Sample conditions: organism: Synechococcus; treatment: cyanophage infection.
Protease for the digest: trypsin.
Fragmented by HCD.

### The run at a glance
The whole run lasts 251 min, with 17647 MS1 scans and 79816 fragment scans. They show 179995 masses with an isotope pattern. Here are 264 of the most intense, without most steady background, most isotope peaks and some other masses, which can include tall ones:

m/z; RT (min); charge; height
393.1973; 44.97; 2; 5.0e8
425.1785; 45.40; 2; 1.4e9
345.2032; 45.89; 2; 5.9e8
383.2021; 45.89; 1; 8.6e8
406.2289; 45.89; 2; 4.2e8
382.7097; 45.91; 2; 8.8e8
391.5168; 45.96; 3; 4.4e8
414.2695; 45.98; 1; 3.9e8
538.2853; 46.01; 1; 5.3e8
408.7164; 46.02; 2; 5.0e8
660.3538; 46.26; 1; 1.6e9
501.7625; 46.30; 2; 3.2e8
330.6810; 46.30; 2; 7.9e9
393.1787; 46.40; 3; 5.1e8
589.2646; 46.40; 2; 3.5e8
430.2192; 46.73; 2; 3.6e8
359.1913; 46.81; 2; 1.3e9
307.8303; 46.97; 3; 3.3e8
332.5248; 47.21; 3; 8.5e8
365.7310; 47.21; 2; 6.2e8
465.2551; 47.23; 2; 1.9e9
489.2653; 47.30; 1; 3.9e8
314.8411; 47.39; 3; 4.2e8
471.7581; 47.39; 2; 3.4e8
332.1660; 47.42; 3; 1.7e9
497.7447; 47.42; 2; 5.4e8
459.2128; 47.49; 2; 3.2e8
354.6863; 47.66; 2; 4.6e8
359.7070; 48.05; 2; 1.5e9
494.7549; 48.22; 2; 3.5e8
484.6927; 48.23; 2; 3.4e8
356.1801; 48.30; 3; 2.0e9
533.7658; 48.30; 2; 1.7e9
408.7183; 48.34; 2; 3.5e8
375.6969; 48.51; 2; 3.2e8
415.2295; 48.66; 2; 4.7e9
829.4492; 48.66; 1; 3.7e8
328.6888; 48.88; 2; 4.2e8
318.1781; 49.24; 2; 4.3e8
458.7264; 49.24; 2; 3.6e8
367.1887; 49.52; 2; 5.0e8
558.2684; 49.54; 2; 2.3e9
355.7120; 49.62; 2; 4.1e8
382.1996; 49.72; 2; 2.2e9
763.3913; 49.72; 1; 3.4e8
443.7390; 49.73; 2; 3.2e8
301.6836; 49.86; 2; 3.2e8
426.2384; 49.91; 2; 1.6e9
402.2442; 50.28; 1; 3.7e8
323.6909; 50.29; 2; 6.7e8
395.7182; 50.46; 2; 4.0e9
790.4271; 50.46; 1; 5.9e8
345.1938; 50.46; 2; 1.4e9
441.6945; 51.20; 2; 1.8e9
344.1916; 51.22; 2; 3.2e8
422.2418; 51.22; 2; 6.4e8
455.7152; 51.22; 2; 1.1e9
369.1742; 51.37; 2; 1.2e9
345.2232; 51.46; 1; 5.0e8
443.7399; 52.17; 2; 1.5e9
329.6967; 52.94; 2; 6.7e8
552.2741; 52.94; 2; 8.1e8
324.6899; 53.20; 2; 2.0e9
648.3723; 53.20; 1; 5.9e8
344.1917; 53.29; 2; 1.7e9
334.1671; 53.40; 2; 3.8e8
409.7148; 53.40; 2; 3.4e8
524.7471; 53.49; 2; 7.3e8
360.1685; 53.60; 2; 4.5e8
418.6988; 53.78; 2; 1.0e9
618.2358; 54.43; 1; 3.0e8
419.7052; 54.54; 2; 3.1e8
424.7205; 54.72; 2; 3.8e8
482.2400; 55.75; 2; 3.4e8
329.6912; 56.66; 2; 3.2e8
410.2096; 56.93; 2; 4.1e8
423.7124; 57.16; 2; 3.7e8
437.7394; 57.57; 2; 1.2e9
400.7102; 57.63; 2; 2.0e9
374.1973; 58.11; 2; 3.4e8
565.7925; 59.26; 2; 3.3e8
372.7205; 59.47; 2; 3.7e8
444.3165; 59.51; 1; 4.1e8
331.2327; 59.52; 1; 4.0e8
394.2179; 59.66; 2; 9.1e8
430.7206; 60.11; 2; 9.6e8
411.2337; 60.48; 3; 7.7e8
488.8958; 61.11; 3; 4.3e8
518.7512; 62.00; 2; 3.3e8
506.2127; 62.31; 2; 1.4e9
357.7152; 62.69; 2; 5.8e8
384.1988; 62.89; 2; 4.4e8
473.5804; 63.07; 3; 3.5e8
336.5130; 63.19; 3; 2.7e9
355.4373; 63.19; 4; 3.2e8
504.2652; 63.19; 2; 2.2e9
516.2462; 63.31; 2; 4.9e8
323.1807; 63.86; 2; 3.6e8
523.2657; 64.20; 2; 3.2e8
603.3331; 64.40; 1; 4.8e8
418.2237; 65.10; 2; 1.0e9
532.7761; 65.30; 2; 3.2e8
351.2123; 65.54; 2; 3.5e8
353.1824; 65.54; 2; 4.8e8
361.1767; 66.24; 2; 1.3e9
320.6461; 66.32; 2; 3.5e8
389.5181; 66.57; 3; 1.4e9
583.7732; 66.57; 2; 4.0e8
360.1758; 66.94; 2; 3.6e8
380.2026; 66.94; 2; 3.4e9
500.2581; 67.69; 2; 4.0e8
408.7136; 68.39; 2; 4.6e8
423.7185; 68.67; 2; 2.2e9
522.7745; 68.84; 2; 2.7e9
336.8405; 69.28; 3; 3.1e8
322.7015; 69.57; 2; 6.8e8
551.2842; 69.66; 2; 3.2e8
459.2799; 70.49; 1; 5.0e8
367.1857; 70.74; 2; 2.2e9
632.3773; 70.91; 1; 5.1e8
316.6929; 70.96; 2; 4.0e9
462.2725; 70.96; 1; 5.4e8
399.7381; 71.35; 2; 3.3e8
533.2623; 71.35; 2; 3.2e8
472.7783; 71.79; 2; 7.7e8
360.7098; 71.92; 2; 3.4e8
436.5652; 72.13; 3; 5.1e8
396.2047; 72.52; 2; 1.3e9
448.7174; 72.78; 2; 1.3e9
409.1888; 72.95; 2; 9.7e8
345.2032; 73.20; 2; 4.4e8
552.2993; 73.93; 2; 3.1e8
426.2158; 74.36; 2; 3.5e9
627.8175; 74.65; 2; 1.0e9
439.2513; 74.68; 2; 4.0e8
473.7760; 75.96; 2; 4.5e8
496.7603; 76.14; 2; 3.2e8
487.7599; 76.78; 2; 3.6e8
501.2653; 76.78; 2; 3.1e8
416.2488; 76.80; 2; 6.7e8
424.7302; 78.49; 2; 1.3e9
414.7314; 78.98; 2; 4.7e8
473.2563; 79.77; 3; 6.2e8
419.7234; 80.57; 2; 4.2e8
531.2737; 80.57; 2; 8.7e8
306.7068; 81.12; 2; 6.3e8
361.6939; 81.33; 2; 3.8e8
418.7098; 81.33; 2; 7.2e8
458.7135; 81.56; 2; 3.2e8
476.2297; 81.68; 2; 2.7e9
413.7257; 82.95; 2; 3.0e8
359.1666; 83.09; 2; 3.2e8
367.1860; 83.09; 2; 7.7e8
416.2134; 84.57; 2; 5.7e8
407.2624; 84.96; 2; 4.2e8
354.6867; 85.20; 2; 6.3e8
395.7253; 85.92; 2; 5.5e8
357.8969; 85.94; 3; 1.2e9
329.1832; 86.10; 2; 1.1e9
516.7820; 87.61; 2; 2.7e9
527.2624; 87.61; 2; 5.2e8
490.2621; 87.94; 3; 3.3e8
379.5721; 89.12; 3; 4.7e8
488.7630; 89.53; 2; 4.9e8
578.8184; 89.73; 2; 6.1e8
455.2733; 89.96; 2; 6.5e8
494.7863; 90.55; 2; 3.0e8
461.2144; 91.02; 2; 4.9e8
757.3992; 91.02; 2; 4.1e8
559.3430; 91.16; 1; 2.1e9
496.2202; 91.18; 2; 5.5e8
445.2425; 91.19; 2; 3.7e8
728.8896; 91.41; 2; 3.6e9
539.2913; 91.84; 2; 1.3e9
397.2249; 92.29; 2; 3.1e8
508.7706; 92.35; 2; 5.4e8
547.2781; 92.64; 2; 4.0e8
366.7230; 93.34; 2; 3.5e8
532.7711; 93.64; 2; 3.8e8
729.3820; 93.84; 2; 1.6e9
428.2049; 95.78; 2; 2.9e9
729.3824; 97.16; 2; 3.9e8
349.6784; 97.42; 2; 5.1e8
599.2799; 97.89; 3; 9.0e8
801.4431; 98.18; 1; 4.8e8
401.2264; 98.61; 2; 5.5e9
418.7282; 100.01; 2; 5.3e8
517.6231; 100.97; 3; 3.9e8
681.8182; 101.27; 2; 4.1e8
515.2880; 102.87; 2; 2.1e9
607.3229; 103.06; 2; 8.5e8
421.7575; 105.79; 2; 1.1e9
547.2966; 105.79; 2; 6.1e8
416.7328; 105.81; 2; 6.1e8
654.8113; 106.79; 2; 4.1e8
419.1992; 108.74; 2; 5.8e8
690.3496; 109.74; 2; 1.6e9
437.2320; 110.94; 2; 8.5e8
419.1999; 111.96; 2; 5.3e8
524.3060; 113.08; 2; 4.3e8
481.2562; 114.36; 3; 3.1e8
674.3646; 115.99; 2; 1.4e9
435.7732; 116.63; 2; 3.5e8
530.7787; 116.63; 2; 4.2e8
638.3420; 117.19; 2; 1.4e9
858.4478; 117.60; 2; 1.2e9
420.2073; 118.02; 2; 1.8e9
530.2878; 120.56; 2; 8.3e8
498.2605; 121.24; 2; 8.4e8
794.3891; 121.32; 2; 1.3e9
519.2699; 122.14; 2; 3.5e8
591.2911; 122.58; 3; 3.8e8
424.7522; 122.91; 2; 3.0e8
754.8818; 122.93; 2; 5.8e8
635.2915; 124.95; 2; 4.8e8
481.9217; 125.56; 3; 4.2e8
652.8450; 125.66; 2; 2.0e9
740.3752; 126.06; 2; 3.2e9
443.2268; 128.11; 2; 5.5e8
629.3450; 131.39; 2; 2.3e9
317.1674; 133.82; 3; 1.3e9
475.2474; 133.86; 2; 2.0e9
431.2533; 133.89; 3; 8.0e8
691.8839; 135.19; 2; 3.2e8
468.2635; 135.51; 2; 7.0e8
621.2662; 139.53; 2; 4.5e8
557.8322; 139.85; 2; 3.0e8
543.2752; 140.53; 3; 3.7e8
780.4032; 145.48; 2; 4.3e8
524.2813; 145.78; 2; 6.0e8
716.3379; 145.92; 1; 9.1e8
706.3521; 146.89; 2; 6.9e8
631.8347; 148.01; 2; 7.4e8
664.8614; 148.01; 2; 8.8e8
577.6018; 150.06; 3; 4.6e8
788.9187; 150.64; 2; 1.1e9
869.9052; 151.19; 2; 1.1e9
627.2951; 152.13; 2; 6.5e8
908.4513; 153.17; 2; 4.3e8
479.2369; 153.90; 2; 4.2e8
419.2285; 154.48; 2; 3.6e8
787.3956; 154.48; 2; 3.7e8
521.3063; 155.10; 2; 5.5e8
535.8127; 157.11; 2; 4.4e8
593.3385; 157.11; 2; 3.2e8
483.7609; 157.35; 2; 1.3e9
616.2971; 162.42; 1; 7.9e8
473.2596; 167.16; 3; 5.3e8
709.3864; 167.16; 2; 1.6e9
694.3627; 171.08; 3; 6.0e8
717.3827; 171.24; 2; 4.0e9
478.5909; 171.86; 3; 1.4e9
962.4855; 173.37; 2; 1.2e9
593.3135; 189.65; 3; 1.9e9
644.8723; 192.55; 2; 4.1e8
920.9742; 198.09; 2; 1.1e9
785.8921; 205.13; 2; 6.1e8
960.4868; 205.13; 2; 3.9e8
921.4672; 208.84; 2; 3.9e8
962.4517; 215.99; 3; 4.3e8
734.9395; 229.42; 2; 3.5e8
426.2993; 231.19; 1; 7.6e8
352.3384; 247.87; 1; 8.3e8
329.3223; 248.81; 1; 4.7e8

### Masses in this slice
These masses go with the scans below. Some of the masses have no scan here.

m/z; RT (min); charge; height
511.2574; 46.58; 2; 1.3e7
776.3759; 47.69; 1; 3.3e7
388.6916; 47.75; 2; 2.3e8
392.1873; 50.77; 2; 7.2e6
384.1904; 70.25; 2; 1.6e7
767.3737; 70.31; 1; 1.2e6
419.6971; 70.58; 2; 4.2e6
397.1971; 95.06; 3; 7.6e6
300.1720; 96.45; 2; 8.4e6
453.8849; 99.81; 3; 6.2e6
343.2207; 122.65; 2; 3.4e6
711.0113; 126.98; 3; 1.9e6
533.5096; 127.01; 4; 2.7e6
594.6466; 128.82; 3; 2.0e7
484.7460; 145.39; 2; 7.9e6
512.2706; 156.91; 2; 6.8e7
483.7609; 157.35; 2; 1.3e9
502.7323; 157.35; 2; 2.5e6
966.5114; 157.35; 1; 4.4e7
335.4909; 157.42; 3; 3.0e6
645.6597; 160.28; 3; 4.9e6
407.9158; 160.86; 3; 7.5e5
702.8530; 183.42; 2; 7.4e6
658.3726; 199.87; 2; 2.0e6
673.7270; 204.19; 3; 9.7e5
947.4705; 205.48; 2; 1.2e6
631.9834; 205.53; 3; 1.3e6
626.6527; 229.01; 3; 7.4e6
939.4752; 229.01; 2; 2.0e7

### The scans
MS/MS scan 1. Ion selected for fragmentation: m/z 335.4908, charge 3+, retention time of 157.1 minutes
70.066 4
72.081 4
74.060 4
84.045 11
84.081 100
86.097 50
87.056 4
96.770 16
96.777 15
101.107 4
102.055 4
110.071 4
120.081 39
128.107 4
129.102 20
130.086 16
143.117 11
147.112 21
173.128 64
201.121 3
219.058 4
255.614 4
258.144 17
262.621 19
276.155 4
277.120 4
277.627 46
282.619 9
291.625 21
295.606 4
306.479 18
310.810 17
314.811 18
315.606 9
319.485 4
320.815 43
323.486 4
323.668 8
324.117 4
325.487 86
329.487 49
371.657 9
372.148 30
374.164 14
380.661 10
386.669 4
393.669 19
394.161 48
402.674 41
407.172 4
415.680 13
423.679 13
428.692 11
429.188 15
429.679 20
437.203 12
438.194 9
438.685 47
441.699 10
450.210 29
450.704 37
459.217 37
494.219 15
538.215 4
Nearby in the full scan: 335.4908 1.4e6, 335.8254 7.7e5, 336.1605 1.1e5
Plausible peptides:
  SLITEFEK and a calcium ion in place of two protons (+37.947 Da), position not fixed by the fragments (fairly high, 90%)
Fragment ions: 84.08: K-NH3 immonium; 173.13: a(2); 86.10: L/I immonium; 329.49: parent-H2O³⁺; 394.16: y(6)-NH3²⁺; 402.67: y(6)²⁺; 120.08: F immonium; 459.22: y(7)²⁺; 450.70: y(7)-NH3²⁺; 450.21: y(7)-H2O²⁺; 147.11: y(1); 129.10: y(1)-H2O; 393.67: y(6)-H2O²⁺; 306.48: y(7)³⁺; 258.14: y(2)-H2O; 130.09: y(1)-NH3; 84.05: E-H2O immonium; 276.16: y(2); 295.61: y(4)²⁺; 102.06: E immonium; 74.06: y(1)²⁺; 101.11: K immonium; 201.12: b(2)

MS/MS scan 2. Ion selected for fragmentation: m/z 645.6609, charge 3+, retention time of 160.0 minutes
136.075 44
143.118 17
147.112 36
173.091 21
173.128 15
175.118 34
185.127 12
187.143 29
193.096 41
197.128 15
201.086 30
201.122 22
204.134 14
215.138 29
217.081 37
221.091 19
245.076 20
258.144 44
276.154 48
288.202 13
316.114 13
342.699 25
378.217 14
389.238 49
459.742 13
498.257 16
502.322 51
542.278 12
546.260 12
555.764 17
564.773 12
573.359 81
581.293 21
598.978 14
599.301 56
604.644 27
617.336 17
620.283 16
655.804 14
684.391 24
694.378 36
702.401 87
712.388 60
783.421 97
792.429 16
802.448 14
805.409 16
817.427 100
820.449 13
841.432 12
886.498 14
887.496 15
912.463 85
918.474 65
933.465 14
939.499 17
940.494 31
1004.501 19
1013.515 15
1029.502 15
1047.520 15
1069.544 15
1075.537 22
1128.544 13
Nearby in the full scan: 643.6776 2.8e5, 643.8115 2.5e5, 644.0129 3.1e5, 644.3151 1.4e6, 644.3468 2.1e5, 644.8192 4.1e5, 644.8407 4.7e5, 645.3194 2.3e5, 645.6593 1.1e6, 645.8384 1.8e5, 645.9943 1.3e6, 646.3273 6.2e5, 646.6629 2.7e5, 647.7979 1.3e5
Plausible peptides:
  ATLM(+57.02)ETIAETDEALIEK (low, 40%)
  ATLME(+57.02)TIAETDEALIEK (very low, 25%)
Fragment ions under the best match: 702.40: y(6); 573.36: y(5); 918.47: y(8); 502.32: y(4); 389.24: y(3); 276.15: y(2); 258.14: y(2)-H2O; 147.11: y(1); 342.70: y(6)-H2O²⁺; 684.39: y(6)-H2O; 173.09: b(2); 1047.52: y(9); 1029.50: y(9)-H2O; 316.11: int. DEA; 459.74: y(8)²⁺

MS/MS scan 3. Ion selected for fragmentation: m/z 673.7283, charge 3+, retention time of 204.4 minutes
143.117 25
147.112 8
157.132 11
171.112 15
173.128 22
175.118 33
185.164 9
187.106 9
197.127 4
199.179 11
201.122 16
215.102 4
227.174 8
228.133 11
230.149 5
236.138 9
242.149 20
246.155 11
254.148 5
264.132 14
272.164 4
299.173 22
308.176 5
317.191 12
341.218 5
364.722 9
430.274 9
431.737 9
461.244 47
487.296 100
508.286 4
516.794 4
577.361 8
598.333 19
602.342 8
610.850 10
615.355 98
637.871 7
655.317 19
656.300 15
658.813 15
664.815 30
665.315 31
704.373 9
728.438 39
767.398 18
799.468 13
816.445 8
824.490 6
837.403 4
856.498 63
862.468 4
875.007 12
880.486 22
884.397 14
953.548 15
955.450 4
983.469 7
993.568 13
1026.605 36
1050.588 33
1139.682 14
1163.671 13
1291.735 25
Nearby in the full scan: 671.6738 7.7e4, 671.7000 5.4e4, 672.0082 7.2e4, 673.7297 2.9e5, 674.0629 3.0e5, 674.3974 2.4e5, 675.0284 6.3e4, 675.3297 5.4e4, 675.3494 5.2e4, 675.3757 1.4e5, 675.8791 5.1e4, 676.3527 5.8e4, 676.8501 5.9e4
Plausible peptides:
  LGTTSLGHIIGIGAIQGLAAR (high, 99%)
Fragment ions: 487.30: y(5); 615.36: y(6); 856.50: y(9); 728.44: y(7); 1026.61: y(11); 175.12: y(1); 1050.59: b(11); 1291.74: b(14); 143.12: a(2); 173.13: int. SL-CO; 880.49: b(9); 242.15: int. IQ; 598.33: y(6)-NH3; 767.40: b(8); 201.12: int. SL; 171.11: b(2); 953.55: y(20)²⁺; 1139.68: y(12); 799.47: y(8); 993.57: b(10); 1163.67: b(12); 317.19: y(3); 199.18: int. II-CO; 246.16: y(2); 228.13: int. GIG; 610.85: b(13)²⁺; 430.27: y(4); 364.72: y(7)²⁺; 431.74: b(9)-H2O²⁺; 227.17: int. II; 341.22: int. IGIG; 254.15: b(3)-H2O; 862.47: b(9)-H2O; 516.79: b(11)-H2O²⁺

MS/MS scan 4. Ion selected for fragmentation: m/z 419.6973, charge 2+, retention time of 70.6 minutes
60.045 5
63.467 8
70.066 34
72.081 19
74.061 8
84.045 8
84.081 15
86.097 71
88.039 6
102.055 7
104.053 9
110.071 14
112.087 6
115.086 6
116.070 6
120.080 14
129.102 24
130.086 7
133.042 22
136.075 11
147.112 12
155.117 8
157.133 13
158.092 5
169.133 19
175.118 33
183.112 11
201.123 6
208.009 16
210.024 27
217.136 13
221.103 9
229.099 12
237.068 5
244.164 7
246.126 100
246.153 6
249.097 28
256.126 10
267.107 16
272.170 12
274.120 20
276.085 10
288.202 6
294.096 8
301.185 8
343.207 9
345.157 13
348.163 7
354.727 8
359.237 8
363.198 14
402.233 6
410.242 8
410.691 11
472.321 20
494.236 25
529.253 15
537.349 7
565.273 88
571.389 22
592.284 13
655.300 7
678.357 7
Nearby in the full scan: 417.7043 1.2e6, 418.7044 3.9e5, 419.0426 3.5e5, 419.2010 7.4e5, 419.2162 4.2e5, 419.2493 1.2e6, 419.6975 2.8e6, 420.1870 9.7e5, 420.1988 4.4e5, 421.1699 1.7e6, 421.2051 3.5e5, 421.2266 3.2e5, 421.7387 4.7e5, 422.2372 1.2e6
Plausible peptides:
  C(+57.02)LAMSTR (high, 98%)
Fragment ions: 246.13: a(2); 565.27: y(5); 86.10: L/I immonium; 175.12: y(1); 494.24: y(4); 133.04: a(1); 274.12: b(2); 363.20: y(3); 345.16: b(3); 410.69: parent-H2O²⁺; 104.05: M immonium; 74.06: T immonium; 678.36: y(6); 112.09: R-NH3 immonium; 158.09: y(1)-NH3; 60.05: S immonium

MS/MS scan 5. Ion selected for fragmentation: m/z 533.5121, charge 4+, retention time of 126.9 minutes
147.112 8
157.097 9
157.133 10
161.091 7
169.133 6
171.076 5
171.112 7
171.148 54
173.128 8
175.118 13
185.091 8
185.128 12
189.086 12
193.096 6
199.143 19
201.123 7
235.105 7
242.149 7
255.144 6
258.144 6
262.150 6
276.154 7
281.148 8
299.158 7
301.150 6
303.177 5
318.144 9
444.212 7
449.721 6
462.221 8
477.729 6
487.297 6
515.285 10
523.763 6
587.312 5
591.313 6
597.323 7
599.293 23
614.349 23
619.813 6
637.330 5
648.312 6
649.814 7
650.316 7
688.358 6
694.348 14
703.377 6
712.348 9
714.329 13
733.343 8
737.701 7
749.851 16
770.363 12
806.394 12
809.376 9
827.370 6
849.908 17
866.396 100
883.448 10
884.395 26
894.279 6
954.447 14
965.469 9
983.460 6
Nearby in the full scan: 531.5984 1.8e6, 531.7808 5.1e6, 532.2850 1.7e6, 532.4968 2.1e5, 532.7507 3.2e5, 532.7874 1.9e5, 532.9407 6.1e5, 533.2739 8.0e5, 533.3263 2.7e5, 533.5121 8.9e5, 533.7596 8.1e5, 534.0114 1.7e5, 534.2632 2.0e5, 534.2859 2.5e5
Plausible peptides:
  STFPSLAETDKPELSHDEK (high, 99%)
Fragment ions: 599.29: y(10)²⁺; 849.91: y(15)²⁺; 749.85: y(13)²⁺; 954.45: y(8); 714.33: y(12)²⁺; 189.09: b(2); 806.39: y(14)²⁺; 318.14: b(3)-H2O; 147.11: y(1); 161.09: a(2); 650.32: y(11)²⁺+i; 276.15: y(2); 649.81: y(11)²⁺; 258.14: y(2)-H2O; 477.73: y(8)²⁺; 449.72: y(16)⁴⁺; 648.31: y(17)³⁺; 171.08: b(2)-H2O

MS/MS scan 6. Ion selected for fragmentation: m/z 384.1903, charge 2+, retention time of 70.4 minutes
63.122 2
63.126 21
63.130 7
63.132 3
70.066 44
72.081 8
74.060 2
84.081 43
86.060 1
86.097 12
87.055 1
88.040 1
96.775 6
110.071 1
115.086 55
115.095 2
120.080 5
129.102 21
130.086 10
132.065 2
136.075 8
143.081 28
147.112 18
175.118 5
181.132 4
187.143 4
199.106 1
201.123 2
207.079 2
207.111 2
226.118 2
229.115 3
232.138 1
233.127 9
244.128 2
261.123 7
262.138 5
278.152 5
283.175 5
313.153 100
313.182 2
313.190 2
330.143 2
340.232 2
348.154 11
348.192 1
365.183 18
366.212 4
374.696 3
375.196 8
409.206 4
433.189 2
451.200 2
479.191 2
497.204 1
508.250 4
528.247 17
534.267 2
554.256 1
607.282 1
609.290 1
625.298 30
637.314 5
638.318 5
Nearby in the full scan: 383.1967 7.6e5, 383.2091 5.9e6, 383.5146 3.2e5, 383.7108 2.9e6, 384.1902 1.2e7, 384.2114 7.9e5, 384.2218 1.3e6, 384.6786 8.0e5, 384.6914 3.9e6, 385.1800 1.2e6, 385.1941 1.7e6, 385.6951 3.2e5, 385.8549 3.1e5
Plausible peptides:
  AAPYSMK (high, 99%)
Fragment ions: 313.15: y(5)²⁺; 115.09: a(2); 70.07: P immonium; 84.08: K-NH3 immonium; 625.30: y(5); 143.08: b(2); 129.10: y(1)-H2O; 147.11: y(1); 365.18: y(3); 528.25: y(4); 348.15: y(3)-NH3; 130.09: y(1)-NH3; 136.08: Y immonium; 261.12: y(2)-NH3; 278.15: y(2); 479.19: int. PYSM; 607.28: y(5)-H2O

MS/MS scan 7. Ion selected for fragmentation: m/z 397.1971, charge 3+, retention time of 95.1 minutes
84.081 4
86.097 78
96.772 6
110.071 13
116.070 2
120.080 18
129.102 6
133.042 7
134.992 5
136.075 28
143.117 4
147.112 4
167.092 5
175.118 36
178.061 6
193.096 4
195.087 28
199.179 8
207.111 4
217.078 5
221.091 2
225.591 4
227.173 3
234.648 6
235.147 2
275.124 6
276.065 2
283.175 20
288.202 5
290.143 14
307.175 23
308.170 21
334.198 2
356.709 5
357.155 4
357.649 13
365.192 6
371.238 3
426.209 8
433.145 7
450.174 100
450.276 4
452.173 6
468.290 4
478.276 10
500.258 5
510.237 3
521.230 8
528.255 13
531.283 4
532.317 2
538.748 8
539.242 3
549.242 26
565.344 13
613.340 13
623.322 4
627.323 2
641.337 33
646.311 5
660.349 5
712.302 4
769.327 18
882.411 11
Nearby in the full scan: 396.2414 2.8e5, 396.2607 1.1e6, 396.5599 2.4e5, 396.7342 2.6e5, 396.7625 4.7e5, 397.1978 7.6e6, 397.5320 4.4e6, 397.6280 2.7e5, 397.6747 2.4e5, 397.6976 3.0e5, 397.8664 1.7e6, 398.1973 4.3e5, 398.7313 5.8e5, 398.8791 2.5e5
Plausible peptides:
  IGHLGYVC(+57.02)DR (high, 99%)
Fragment ions: 450.17: y(3); 86.10: L/I immonium; 175.12: y(1); 641.34: b(6); 136.08: Y immonium; 195.09: int. GH; 549.24: y(4); 308.17: b(3); 769.33: y(6); 290.14: y(2); 110.07: H immonium; 613.34: a(6); 882.41: y(7); 478.28: b(5); 538.75: y(9)²⁺; 133.04: C(cam) immonium; 433.15: y(3)-NH3; 365.19: int. GHLG; 275.12: y(4)²⁺; 167.09: int. GH-CO; 217.08: y(3)-NH3²⁺; 712.30: y(5); 623.32: b(6)-H2O; 193.10: int. GY-CO; 143.12: a(2); 225.59: y(3)²⁺; 510.24: y(8)²⁺; 276.07: int. C(+57.02)D; 221.09: int. GY

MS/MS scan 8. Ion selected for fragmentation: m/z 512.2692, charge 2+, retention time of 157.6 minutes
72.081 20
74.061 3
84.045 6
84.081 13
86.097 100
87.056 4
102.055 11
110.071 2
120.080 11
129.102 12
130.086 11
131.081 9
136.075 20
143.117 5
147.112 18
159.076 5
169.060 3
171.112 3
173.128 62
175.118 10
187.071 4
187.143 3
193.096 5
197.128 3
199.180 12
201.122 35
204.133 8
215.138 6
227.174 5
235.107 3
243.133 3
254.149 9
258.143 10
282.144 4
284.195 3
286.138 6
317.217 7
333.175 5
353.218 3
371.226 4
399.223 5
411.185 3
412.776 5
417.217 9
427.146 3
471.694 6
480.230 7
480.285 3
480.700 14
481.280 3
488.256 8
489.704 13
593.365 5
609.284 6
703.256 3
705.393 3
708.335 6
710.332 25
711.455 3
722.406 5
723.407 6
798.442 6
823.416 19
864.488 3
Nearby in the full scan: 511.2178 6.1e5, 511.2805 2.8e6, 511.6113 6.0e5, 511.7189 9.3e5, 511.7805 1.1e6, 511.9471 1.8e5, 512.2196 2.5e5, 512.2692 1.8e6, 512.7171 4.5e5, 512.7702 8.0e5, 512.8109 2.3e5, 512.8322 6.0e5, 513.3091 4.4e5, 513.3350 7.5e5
Plausible peptides:
  SLITEFE(+57.02)K (low, 45%)
  SLITE(+57.02)FEK (very low, 25%)
Fragment ions under the best match: 86.10: L/I immonium; 173.13: a(2); 201.12: b(2); 710.33: y(5); 823.42: y(6); 147.11: y(1); 84.08: K-NH3 immonium; 129.10: y(1)-H2O; 199.18: int. LI-CO; 120.08: F immonium; 130.09: y(1)-NH3; 102.06: E immonium; 84.05: E-H2O immonium; 609.28: y(4); 215.14: int. IT; 227.17: int. LI; 333.18: y(2); 74.06: T immonium; 187.14: int. IT-CO; 197.13: int. IT-H2O

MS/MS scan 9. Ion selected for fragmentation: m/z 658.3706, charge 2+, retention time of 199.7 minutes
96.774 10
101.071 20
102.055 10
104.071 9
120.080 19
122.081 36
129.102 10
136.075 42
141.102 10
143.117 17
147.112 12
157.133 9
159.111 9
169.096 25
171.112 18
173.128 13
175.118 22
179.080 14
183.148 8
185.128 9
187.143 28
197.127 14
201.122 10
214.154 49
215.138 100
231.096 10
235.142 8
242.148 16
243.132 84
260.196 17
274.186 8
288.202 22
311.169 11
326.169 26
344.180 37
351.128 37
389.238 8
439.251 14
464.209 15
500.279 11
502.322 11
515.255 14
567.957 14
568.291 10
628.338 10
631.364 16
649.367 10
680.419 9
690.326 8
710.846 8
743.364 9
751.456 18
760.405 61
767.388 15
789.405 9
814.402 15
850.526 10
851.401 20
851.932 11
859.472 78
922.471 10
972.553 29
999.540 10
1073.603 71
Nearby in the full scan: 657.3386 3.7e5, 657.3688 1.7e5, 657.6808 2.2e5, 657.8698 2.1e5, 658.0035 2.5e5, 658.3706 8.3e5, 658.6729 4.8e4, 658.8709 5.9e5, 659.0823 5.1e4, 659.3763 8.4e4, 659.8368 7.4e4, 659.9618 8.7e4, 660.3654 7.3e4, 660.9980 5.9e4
Plausible peptides:
  LETLVEELELK (high, 99%)
Fragment ions: 215.14: a(2); 243.13: b(2); 859.47: y(7); 1073.60: y(9); 760.41: y(6); 344.18: b(3); 972.55: y(8); 326.17: b(3)-H2O; 260.20: y(2); 631.36: y(5); 439.25: b(4)-H2O; 147.11: y(1); 502.32: y(4); 231.10: int. ET; 102.06: E immonium; 649.37: parent-H2O²⁺; 129.10: y(1)-H2O; 389.24: y(3)

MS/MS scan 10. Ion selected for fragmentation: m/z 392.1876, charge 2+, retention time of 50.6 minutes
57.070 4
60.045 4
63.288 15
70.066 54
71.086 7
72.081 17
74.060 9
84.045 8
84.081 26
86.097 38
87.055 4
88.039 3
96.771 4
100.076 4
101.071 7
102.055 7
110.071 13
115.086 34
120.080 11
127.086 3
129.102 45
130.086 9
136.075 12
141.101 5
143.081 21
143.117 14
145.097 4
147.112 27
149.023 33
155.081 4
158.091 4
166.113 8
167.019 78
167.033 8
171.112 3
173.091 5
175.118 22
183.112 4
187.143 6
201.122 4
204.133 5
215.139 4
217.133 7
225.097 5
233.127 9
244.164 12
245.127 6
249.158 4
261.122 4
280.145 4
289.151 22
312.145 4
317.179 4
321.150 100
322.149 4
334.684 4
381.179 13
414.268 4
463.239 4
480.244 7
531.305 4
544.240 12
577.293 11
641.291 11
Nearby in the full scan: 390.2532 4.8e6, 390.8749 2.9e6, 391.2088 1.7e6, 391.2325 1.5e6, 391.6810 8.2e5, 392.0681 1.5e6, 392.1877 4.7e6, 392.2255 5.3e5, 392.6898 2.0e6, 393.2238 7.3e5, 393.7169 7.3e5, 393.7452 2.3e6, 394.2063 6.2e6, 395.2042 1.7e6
Compared with scan 6, the neutral mass is about 15.99 Da heavier. The peaks in common include that scan's b(2) and y(1). Shifted by that mass, divided by the ion's charge: scan 6's y(3) to 381.18, y(4) to 544.24, y(5) to 641.29, y(5)²⁺ to 321.15.
Plausible peptides:
  AAPYSM(+15.99)K (high, 99%)
Fragment ions: 321.15: y(5)²⁺; 70.07: P immonium; 129.10: y(1)-H2O; 115.09: a(2); 147.11: y(1); 84.08: K-NH3 immonium; 289.15: y(5)-CH4SO²⁺; 143.08: b(2); 381.18: y(3); 544.24: y(4); 136.08: Y immonium; 577.29: y(5)-CH4SO; 641.29: y(5); 130.09: y(1)-NH3; 480.24: y(4)-CH4SO; 317.18: y(3)-CH4SO; 312.15: y(5)-H2O²⁺; 60.05: S immonium

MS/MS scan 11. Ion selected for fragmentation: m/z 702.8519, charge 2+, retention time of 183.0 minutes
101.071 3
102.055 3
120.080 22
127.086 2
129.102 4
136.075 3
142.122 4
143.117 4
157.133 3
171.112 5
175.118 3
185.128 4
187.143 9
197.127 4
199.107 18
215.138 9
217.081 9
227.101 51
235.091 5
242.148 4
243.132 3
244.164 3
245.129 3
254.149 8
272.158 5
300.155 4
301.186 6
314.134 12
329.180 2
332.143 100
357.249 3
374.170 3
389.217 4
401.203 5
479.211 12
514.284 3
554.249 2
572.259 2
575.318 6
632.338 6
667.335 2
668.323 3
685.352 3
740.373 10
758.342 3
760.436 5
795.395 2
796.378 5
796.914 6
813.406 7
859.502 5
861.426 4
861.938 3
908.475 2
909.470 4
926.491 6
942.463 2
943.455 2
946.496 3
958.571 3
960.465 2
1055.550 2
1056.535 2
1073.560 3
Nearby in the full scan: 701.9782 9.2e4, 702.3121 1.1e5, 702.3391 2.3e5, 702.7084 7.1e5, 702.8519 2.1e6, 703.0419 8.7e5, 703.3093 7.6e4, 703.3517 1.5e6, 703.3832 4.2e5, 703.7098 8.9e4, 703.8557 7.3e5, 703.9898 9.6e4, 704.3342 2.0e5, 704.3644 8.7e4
Plausible peptides:
  LAEGNSIQLFPES (high, 99%)
Fragment ions: 332.14: y(3); 227.10: int. PE; 120.08: F immonium; 199.11: int. PE-CO; 479.21: y(4); 314.13: y(3)-H2O; 217.08: y(2)-H2O; 813.41: b(8); 926.49: b(9); 235.09: y(2); 796.38: b(8)-NH3; 909.47: b(9)-NH3; 185.13: b(2); 242.15: int. IQ; 389.22: int. QLF; 157.13: a(2); 101.07: Q immonium; 1073.56: b(10); 102.06: E immonium; 685.35: b(7); 245.13: int. FP; 668.32: b(7)-NH3; 374.17: int. FPE; 554.25: b(6)-H2O; 572.26: b(6); 667.34: b(7)-H2O; 908.48: b(9)-H2O; 1056.54: b(10)-NH3; 795.40: b(8)-H2O; 1055.55: b(10)-H2O; 329.18: int. SIQ

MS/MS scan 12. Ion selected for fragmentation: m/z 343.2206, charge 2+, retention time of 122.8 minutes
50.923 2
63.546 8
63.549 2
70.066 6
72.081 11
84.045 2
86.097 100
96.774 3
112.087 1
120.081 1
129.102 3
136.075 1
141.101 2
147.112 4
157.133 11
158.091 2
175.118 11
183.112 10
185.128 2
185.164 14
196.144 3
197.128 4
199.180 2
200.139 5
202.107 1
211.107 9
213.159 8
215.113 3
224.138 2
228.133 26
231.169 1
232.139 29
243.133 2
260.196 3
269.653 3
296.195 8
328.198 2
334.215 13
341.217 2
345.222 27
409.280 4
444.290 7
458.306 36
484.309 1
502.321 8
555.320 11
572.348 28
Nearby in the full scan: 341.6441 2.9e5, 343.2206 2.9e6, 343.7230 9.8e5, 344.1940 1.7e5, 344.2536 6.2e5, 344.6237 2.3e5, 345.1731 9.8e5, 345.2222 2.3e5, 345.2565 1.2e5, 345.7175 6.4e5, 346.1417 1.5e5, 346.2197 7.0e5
Plausible peptides:
  GIGLIGR (medium, 75%)
Fragment ions: 86.10: L/I immonium; 458.31: y(4); 232.14: y(2); 345.22: y(3); 228.13: b(3); 334.22: parent-H2O²⁺; 175.12: y(1); 200.14: a(3); 215.11: y(2)-NH3; 341.22: b(4); 158.09: y(1)-NH3; 328.20: y(3)-NH3; 112.09: R-NH3 immonium

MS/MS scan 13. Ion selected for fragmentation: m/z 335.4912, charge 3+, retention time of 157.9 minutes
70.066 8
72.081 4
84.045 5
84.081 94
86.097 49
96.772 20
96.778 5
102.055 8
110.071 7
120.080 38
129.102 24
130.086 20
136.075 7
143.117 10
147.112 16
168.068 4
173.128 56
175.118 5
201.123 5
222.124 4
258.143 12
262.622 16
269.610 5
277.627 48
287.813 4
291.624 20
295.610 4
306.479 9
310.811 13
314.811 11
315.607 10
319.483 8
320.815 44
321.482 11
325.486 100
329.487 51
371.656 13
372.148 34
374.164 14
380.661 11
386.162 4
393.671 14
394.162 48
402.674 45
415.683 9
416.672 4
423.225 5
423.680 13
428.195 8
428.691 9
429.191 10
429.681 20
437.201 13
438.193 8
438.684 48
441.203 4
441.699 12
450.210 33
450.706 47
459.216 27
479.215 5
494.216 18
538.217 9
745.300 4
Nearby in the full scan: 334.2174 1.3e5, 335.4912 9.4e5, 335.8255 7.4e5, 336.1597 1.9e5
Same precursor as scan 1. Recurring here: scan 1's b(2), y(1), y(4)²⁺, y(6)²⁺, y(7)²⁺ and y(7)³⁺.
Plausible peptides:
  SLITEFEK plus a calcium ion in place of two protons (+37.947 Da), site not determined (fairly high, 90%)
Fragment ions: 84.08: K-NH3 immonium; 173.13: a(2); 329.49: parent-H2O³⁺; 86.10: L/I immonium; 394.16: y(6)-NH3²⁺; 450.71: y(7)-NH3²⁺; 402.67: y(6)²⁺; 120.08: F immonium; 450.21: y(7)-H2O²⁺; 459.22: y(7)²⁺; 129.10: y(1)-H2O; 130.09: y(1)-NH3; 147.11: y(1); 393.67: y(6)-H2O²⁺; 258.14: y(2)-H2O; 306.48: y(7)³⁺; 102.06: E immonium; 201.12: b(2); 84.05: E-H2O immonium; 423.23: y(3); 295.61: y(4)²⁺

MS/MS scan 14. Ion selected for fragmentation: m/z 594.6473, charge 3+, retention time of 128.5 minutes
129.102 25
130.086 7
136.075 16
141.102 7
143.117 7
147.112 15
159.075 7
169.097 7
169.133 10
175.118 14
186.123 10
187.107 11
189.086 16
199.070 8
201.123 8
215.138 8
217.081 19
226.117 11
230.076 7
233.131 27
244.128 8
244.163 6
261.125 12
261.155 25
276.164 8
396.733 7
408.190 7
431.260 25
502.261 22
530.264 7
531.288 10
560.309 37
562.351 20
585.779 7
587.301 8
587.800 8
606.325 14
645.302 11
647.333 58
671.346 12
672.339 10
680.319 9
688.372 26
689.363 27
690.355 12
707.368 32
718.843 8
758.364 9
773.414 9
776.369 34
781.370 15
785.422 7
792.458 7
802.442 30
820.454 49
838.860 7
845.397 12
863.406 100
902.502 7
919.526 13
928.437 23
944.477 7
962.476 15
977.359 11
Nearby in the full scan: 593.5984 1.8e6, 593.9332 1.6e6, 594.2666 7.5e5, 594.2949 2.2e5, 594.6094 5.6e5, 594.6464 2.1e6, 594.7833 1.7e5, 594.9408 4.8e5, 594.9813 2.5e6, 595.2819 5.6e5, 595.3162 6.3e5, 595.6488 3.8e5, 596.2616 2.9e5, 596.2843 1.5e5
Plausible peptides:
  ASYK(+57.02)VTLVSESEGLNK (low, 50%)
  (+57.02)-ASYKVTLVSESEGLNK (very low, 15%)
Fragment ions under the best match: 863.41: y(8); 647.33: y(6); 820.45: b(7); 776.37: y(7); 707.37: b(6); 802.44: b(7)-H2O; 689.36: b(6)-H2O; 129.10: y(1)-H2O; 261.16: y(2); 431.26: y(4); 217.08: int. SE; 136.08: Y immonium; 189.09: int. SE-CO; 147.11: y(1); 962.48: y(9); 606.33: b(5); 919.53: b(8); 845.40: y(8)-H2O; 187.11: int. VS; 758.36: y(7)-H2O; 244.13: y(2)-NH3; 199.07: int. SE-H2O; 201.12: int. VT; 215.14: int. TL; 169.10: int. VS-H2O; 792.46: a(7); 130.09: y(1)-NH3; 159.08: b(2); 902.50: b(8)-NH3

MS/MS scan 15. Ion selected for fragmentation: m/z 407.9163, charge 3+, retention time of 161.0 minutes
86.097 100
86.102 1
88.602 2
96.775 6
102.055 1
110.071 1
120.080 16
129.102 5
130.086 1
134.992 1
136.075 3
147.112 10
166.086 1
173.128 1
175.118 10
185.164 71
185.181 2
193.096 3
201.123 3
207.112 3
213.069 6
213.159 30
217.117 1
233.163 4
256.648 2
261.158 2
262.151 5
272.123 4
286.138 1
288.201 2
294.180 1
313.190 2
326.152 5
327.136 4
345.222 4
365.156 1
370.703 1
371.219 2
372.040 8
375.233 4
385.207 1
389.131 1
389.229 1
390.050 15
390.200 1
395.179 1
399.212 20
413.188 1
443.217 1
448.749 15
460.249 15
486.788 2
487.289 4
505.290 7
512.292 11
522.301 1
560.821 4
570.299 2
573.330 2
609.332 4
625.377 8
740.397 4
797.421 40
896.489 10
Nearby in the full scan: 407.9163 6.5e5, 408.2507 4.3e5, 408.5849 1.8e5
Plausible peptides:
  IVIVGDILHSR (high, 99%)
Fragment ions: 86.10: L/I immonium; 185.16: a(2); 797.42: y(7); 213.16: b(2); 399.21: y(3); 448.75: y(8)²⁺; 512.29: y(4); 175.12: y(1); 896.49: y(8); 625.38: y(5); 505.29: y(9)²⁺; 262.15: y(2); 740.40: y(6); 272.12: int. VGD; 256.65: y(4)²⁺; 313.19: y(5)²⁺; 110.07: H immonium; 370.70: y(6)²⁺; 385.21: int. IVGD; 286.14: int. GDI

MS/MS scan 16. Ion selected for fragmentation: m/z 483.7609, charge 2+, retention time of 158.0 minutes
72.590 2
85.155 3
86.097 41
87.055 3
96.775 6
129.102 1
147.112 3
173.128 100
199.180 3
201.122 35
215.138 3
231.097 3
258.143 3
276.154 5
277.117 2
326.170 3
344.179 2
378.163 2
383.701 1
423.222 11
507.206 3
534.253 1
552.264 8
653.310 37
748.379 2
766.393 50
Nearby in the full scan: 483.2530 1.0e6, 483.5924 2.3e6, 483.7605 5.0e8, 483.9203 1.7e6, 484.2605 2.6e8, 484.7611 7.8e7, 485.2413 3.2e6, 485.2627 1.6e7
Compared with scan 1, this peptide measures about 37.94 Da lighter. Recurring here: that scan's b(2), y(1) and y(2). Shifted by that mass, divided by the ion's charge: that scan's y(6)²⁺ to 383.70.
Plausible peptides:
  SLITEFEK (high, 99%)
Fragment ions: 173.13: a(2); 766.39: y(6); 86.10: L/I immonium; 653.31: y(5); 201.12: b(2); 423.22: y(3); 552.26: y(4); 276.15: y(2); 147.11: y(1); 258.14: y(2)-H2O; 231.10: int. TE; 326.17: int. ITE-H2O; 215.14: int. IT; 507.21: int. TEFE; 277.12: int. EF; 748.38: y(6)-H2O; 344.18: int. ITE; 378.16: int. TEF; 534.25: y(4)-H2O; 129.10: y(1)-H2O; 383.70: y(6)²⁺

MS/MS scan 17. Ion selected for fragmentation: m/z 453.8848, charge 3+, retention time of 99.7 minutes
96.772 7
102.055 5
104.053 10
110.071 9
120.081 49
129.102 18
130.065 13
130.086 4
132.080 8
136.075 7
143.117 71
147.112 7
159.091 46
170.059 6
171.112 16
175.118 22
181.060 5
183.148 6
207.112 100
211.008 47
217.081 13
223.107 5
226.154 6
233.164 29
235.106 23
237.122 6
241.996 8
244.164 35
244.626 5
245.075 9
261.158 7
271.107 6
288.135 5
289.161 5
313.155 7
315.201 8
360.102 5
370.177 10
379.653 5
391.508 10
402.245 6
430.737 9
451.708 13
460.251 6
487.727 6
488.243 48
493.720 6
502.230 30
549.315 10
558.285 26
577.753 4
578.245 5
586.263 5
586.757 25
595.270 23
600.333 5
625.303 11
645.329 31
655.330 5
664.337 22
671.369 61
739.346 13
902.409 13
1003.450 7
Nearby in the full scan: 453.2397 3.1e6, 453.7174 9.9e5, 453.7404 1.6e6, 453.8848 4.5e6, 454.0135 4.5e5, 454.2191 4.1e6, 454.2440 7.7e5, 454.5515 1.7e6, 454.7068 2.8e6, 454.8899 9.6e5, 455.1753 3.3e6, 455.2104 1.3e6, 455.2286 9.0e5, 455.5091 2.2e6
Plausible peptides:
  AVWTYNHPSER (high, 99%)
Fragment ions: 143.12: a(2); 488.24: y(4); 159.09: W immonium; 502.23: y(8)²⁺; 586.76: y(9)-NH3²⁺; 595.27: y(9)²⁺; 175.12: y(1); 171.11: b(2); 902.41: y(7); 739.35: y(6); 451.71: y(7)²⁺; 625.30: y(5); 370.18: y(6)²⁺; 110.07: H immonium; 136.08: Y immonium; 313.16: y(5)²⁺; 1003.45: y(8); 493.72: y(8)-NH3²⁺; 102.06: E immonium; 244.63: y(4)²⁺; 586.26: y(9)-H2O²⁺
Probable co-eluting peptide: DEDFINR [z=2] - 245.08: b(2); 289.16: y(2); 360.10: b(3); 402.25: y(3); 549.32: y(4); 664.34: y(5)

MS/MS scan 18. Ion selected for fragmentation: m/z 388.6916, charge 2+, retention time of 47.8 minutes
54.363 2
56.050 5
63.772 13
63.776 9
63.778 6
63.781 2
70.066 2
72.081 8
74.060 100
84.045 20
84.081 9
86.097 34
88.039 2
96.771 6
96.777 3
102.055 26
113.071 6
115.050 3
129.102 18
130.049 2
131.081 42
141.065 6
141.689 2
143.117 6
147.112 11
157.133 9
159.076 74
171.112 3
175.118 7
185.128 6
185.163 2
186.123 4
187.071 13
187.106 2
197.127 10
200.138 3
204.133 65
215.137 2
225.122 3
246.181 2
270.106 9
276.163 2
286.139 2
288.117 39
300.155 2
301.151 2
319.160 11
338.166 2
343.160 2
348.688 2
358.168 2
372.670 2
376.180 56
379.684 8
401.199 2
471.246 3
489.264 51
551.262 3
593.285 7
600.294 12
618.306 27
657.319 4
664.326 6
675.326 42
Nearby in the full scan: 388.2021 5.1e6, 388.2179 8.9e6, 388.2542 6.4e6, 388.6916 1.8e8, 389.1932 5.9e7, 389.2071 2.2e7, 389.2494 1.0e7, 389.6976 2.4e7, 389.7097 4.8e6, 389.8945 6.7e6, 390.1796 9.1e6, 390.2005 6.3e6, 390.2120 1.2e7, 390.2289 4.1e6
Plausible peptides:
  TGEIGDGK (high, 99%)
Fragment ions: 74.06: a(1); 159.08: b(2); 204.13: y(2); 376.18: y(4); 489.26: y(5); 131.08: a(2); 675.33: y(7); 288.12: b(3); 86.10: L/I immonium; 618.31: y(6); 102.06: E immonium; 84.05: E-H2O immonium; 129.10: y(1)-H2O; 187.07: int. GE; 600.29: y(6)-H2O; 147.11: y(1); 319.16: y(3); 84.08: K-NH3 immonium; 270.11: b(3)-H2O; 379.68: parent-H2O²⁺; 141.07: b(2)-H2O; 143.12: int. IG-CO; 657.32: y(7)-H2O; 186.12: y(2)-H2O; 171.11: int. IG; 88.04: D immonium; 358.17: y(4)-H2O; 401.20: b(4); 301.15: y(3)-H2O; 338.17: y(7)²⁺; 286.14: int. IGD; 343.16: int. IGDG; 187.11: y(2)-NH3; 300.16: int. GEI

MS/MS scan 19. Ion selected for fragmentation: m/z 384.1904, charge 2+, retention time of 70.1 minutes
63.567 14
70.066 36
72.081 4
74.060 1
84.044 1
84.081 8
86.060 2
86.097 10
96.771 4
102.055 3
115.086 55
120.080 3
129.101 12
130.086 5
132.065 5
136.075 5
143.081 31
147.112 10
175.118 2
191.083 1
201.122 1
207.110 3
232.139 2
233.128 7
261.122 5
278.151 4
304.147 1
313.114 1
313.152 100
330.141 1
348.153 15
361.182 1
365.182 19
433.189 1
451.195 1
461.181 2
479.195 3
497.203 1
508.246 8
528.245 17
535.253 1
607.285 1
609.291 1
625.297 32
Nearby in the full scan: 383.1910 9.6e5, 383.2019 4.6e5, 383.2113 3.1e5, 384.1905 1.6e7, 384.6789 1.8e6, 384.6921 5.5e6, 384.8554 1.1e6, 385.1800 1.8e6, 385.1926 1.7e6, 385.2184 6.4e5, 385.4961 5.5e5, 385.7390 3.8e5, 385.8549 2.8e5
Same precursor as scan 6 and at about the same time. Recurring here: scan 6's b(2), y(1), y(2), y(3), y(4), y(5) and y(5)²⁺.
Plausible peptides:
  AAPYSMK (high, 99%)
Fragment ions: 313.15: y(5)²⁺; 115.09: a(2); 70.07: P immonium; 625.30: y(5); 143.08: b(2); 365.18: y(3); 528.25: y(4); 348.15: y(3)-NH3; 129.10: y(1)-H2O; 147.11: y(1); 84.08: K-NH3 immonium; 261.12: y(2)-NH3; 130.09: y(1)-NH3; 136.08: Y immonium; 278.15: y(2); 479.20: int. PYSM; 607.29: y(5)-H2O; 304.15: y(5)-H2O²⁺

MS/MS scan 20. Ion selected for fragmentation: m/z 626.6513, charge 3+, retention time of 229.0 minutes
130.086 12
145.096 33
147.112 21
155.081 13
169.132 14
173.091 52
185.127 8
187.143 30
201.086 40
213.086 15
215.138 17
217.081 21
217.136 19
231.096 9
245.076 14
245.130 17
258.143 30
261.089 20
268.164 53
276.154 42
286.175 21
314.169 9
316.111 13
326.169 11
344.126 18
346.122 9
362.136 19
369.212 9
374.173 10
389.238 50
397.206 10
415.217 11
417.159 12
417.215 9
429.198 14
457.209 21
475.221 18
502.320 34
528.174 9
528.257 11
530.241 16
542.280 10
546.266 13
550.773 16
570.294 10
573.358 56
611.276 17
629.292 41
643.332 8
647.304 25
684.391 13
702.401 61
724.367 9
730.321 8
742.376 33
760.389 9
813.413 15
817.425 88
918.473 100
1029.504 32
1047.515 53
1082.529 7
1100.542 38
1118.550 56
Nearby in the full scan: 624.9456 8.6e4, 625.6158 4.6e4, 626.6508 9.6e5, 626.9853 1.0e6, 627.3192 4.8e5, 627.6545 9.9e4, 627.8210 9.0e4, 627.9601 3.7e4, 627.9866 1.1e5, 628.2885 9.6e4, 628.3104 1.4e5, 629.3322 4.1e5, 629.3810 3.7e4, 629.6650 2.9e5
Plausible peptides:
  ATLMETIAETDEALIEK (high, 99%)
Fragment ions: 918.47: y(8); 817.43: y(7); 702.40: y(6); 1118.55: y(10); 573.36: y(5); 1047.52: y(9); 268.16: b(3)-H2O; 173.09: b(2); 389.24: y(3); 276.15: y(2); 629.29: b(6)-H2O; 201.09: int. AE; 1100.54: y(10)-H2O; 502.32: y(4); 742.38: b(7)-H2O; 145.10: a(2); 1029.50: y(9)-H2O; 258.14: y(2)-H2O; 187.14: int. TL-CO; 647.30: b(6); 217.08: int. TD; 286.18: b(3); 147.11: y(1); 261.09: int. ME; 217.14: int. LM-CO; 362.14: int. MET; 475.22: int. TLME; 344.13: int. MET-H2O; 215.14: int. TL; 245.13: int. LM; 550.77: y(10)-H2O²⁺; 813.41: b(8)-H2O; 213.09: int. ET-H2O; 429.20: int. DEAL; 245.08: int. DE; 316.11: int. DEA; 155.08: b(2)-H2O; 684.39: y(6)-H2O; 130.09: y(1)-NH3; 417.16: int. AETD; 415.22: int. ETIA; 374.17: int. LME; 417.22: b(4); 760.39: b(7); 314.17: int. IAE; 231.10: int. ET; 346.12: int. ETD; 185.13: int. IA

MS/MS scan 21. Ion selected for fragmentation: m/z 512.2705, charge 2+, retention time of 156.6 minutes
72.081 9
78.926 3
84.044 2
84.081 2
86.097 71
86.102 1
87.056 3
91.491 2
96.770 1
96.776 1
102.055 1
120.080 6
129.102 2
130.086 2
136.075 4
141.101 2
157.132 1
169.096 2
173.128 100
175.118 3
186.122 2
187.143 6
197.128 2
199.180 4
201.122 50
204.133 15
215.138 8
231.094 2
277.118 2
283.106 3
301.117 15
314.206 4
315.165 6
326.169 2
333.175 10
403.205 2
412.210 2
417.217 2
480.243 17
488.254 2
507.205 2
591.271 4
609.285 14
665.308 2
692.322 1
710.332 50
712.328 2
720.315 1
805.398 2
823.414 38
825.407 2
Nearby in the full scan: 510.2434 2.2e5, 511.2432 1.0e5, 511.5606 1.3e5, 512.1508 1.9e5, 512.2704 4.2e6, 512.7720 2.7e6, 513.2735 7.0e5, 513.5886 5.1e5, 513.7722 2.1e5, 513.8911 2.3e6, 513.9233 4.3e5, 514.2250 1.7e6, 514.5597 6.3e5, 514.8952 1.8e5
Relative to scan 16, this peptide measures about 57.02 Da heavier. The peaks in common include scan 16's b(2). Moved by the same mass: scan 16's y(1) to 204.13, y(2) to 333.18, y(3) to 480.24, y(4) to 609.29, y(5) to 710.33.
Plausible peptides:
  SLITEFEK(+57.02) (low, 60%)
  SLITEFE(+57.02)K (very low, 15%)
Fragment ions under the best match: 173.13: a(2); 86.10: L/I immonium; 710.33: y(5); 201.12: b(2); 823.41: y(6); 480.24: y(3); 204.13: y(1); 609.29: y(4); 333.18: y(2); 215.14: int. IT; 187.14: int. IT-CO; 315.17: y(2)-H2O; 120.08: F immonium; 314.21: b(3); 591.27: y(4)-H2O; 805.40: y(6)-H2O; 197.13: int. IT-H2O; 403.21: y(6)-H2O²⁺; 507.21: int. TEFE; 186.12: y(1)-H2O; 277.12: int. EF; 412.21: y(6)²⁺; 231.09: int. TE; 84.04: E-H2O immonium; 102.06: E immonium; 692.32: y(5)-H2O

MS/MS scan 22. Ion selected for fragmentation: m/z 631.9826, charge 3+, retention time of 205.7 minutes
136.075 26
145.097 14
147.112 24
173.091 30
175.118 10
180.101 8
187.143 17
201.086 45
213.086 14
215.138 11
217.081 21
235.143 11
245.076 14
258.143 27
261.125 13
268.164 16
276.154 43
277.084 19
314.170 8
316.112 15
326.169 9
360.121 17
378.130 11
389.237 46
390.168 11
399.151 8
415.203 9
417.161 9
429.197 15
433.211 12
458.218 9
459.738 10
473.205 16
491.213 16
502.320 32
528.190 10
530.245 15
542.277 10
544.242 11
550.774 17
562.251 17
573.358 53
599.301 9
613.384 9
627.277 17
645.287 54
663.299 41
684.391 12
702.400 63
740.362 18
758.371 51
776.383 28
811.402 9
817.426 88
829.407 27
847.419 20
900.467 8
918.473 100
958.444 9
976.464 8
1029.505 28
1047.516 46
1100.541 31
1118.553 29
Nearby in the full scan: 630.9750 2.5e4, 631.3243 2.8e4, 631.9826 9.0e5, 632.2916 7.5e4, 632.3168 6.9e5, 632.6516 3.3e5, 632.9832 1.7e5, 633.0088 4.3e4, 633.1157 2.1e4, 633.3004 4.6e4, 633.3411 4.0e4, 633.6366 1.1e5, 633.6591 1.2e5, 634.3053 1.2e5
Compared with scan 20, the neutral mass is about 15.99 Da heavier. Shared peaks include that scan's y(3), y(4), y(5), y(6), y(7), y(8), y(9) and y(10). Moved by the same mass: scan 20's b(4) to 433.21, b(6) to 663.30, b(7) to 776.38.
Plausible peptides:
  ATLM(+15.99)ETIAETDEALIEK (high, 99%)
Fragment ions: 918.47: y(8); 817.43: y(7); 702.40: y(6); 645.29: b(6)-H2O; 573.36: y(5); 758.37: b(7)-H2O; 1047.52: y(9); 389.24: y(3); 201.09: int. AE; 276.15: y(2); 663.30: b(6); 502.32: y(4); 1100.54: y(10)-H2O; 173.09: b(2); 1118.55: y(10); 1029.51: y(9)-H2O; 776.38: b(7); 258.14: y(2)-H2O; 829.41: b(8)-H2O; 147.11: y(1); 217.08: int. TD; 847.42: b(8); 277.08: int. M(+15.99)E; 550.77: y(10)-H2O²⁺; 562.25: b(5); 360.12: int. M(+15.99)ET-H2O; 187.14: int. TL-CO; 268.16: b(3)-H2O; 491.21: int. TLM(+15.99)E; 429.20: int. DEAL; 316.11: int. DEA; 145.10: a(2); 245.08: int. DE; 261.13: int. LM(+15.99); 433.21: b(4); 684.39: y(6)-H2O; 544.24: b(5)-H2O; 215.14: int. TL; 378.13: int. M(+15.99)ET; 390.17: int. LM(+15.99)E; 459.74: y(8)²⁺; 958.44: b(9)-H2O; 417.16: int. AETD; 415.20: b(4)-H2O; 599.30: b(6)-CH4SO; 900.47: y(8)-H2O; 976.46: b(9); 314.17: int. IAE

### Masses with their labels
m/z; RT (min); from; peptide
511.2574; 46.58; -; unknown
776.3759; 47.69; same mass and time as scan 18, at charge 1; TGEIGDGK
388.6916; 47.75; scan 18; TGEIGDGK
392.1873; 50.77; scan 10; AAPYSM(+15.99)K
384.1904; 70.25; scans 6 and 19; AAPYSMK
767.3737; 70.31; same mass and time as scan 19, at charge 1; AAPYSMK
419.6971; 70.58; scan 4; C(+57.02)LAMSTR
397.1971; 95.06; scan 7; IGHLGYVC(+57.02)DR
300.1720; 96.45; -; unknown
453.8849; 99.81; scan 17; AVWTYNHPSER
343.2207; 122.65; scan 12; GIGLIGR (uncertain)
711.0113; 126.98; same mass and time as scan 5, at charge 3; STFPSLAETDKPELSHDEK
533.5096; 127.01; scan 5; STFPSLAETDKPELSHDEK
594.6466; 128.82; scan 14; ASYK(+57.02)VTLVSESEGLNK (uncertain)
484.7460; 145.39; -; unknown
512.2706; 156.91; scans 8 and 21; SLITEFEK(+57.02) (uncertain)
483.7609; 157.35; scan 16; SLITEFEK
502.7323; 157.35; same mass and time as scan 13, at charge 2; SLITEFEK with a calcium ion in place of two protons (+37.947 Da) (unlocalised)
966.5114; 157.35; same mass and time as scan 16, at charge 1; SLITEFEK
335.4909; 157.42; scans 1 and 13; SLITEFEK with a calcium ion in place of two protons (+37.947 Da); the site is not settled
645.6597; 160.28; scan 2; ATLM(+57.02)ETIAETDEALIEK (only a guess)
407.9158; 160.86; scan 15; IVIVGDILHSR
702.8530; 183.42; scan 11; LAEGNSIQLFPES
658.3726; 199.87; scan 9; LETLVEELELK
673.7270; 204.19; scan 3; LGTTSLGHIIGIGAIQGLAAR
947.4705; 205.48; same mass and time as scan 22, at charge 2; ATLM(+15.99)ETIAETDEALIEK
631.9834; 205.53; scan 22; ATLM(+15.99)ETIAETDEALIEK
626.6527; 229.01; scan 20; ATLMETIAETDEALIEK
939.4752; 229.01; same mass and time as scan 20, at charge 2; ATLMETIAETDEALIEK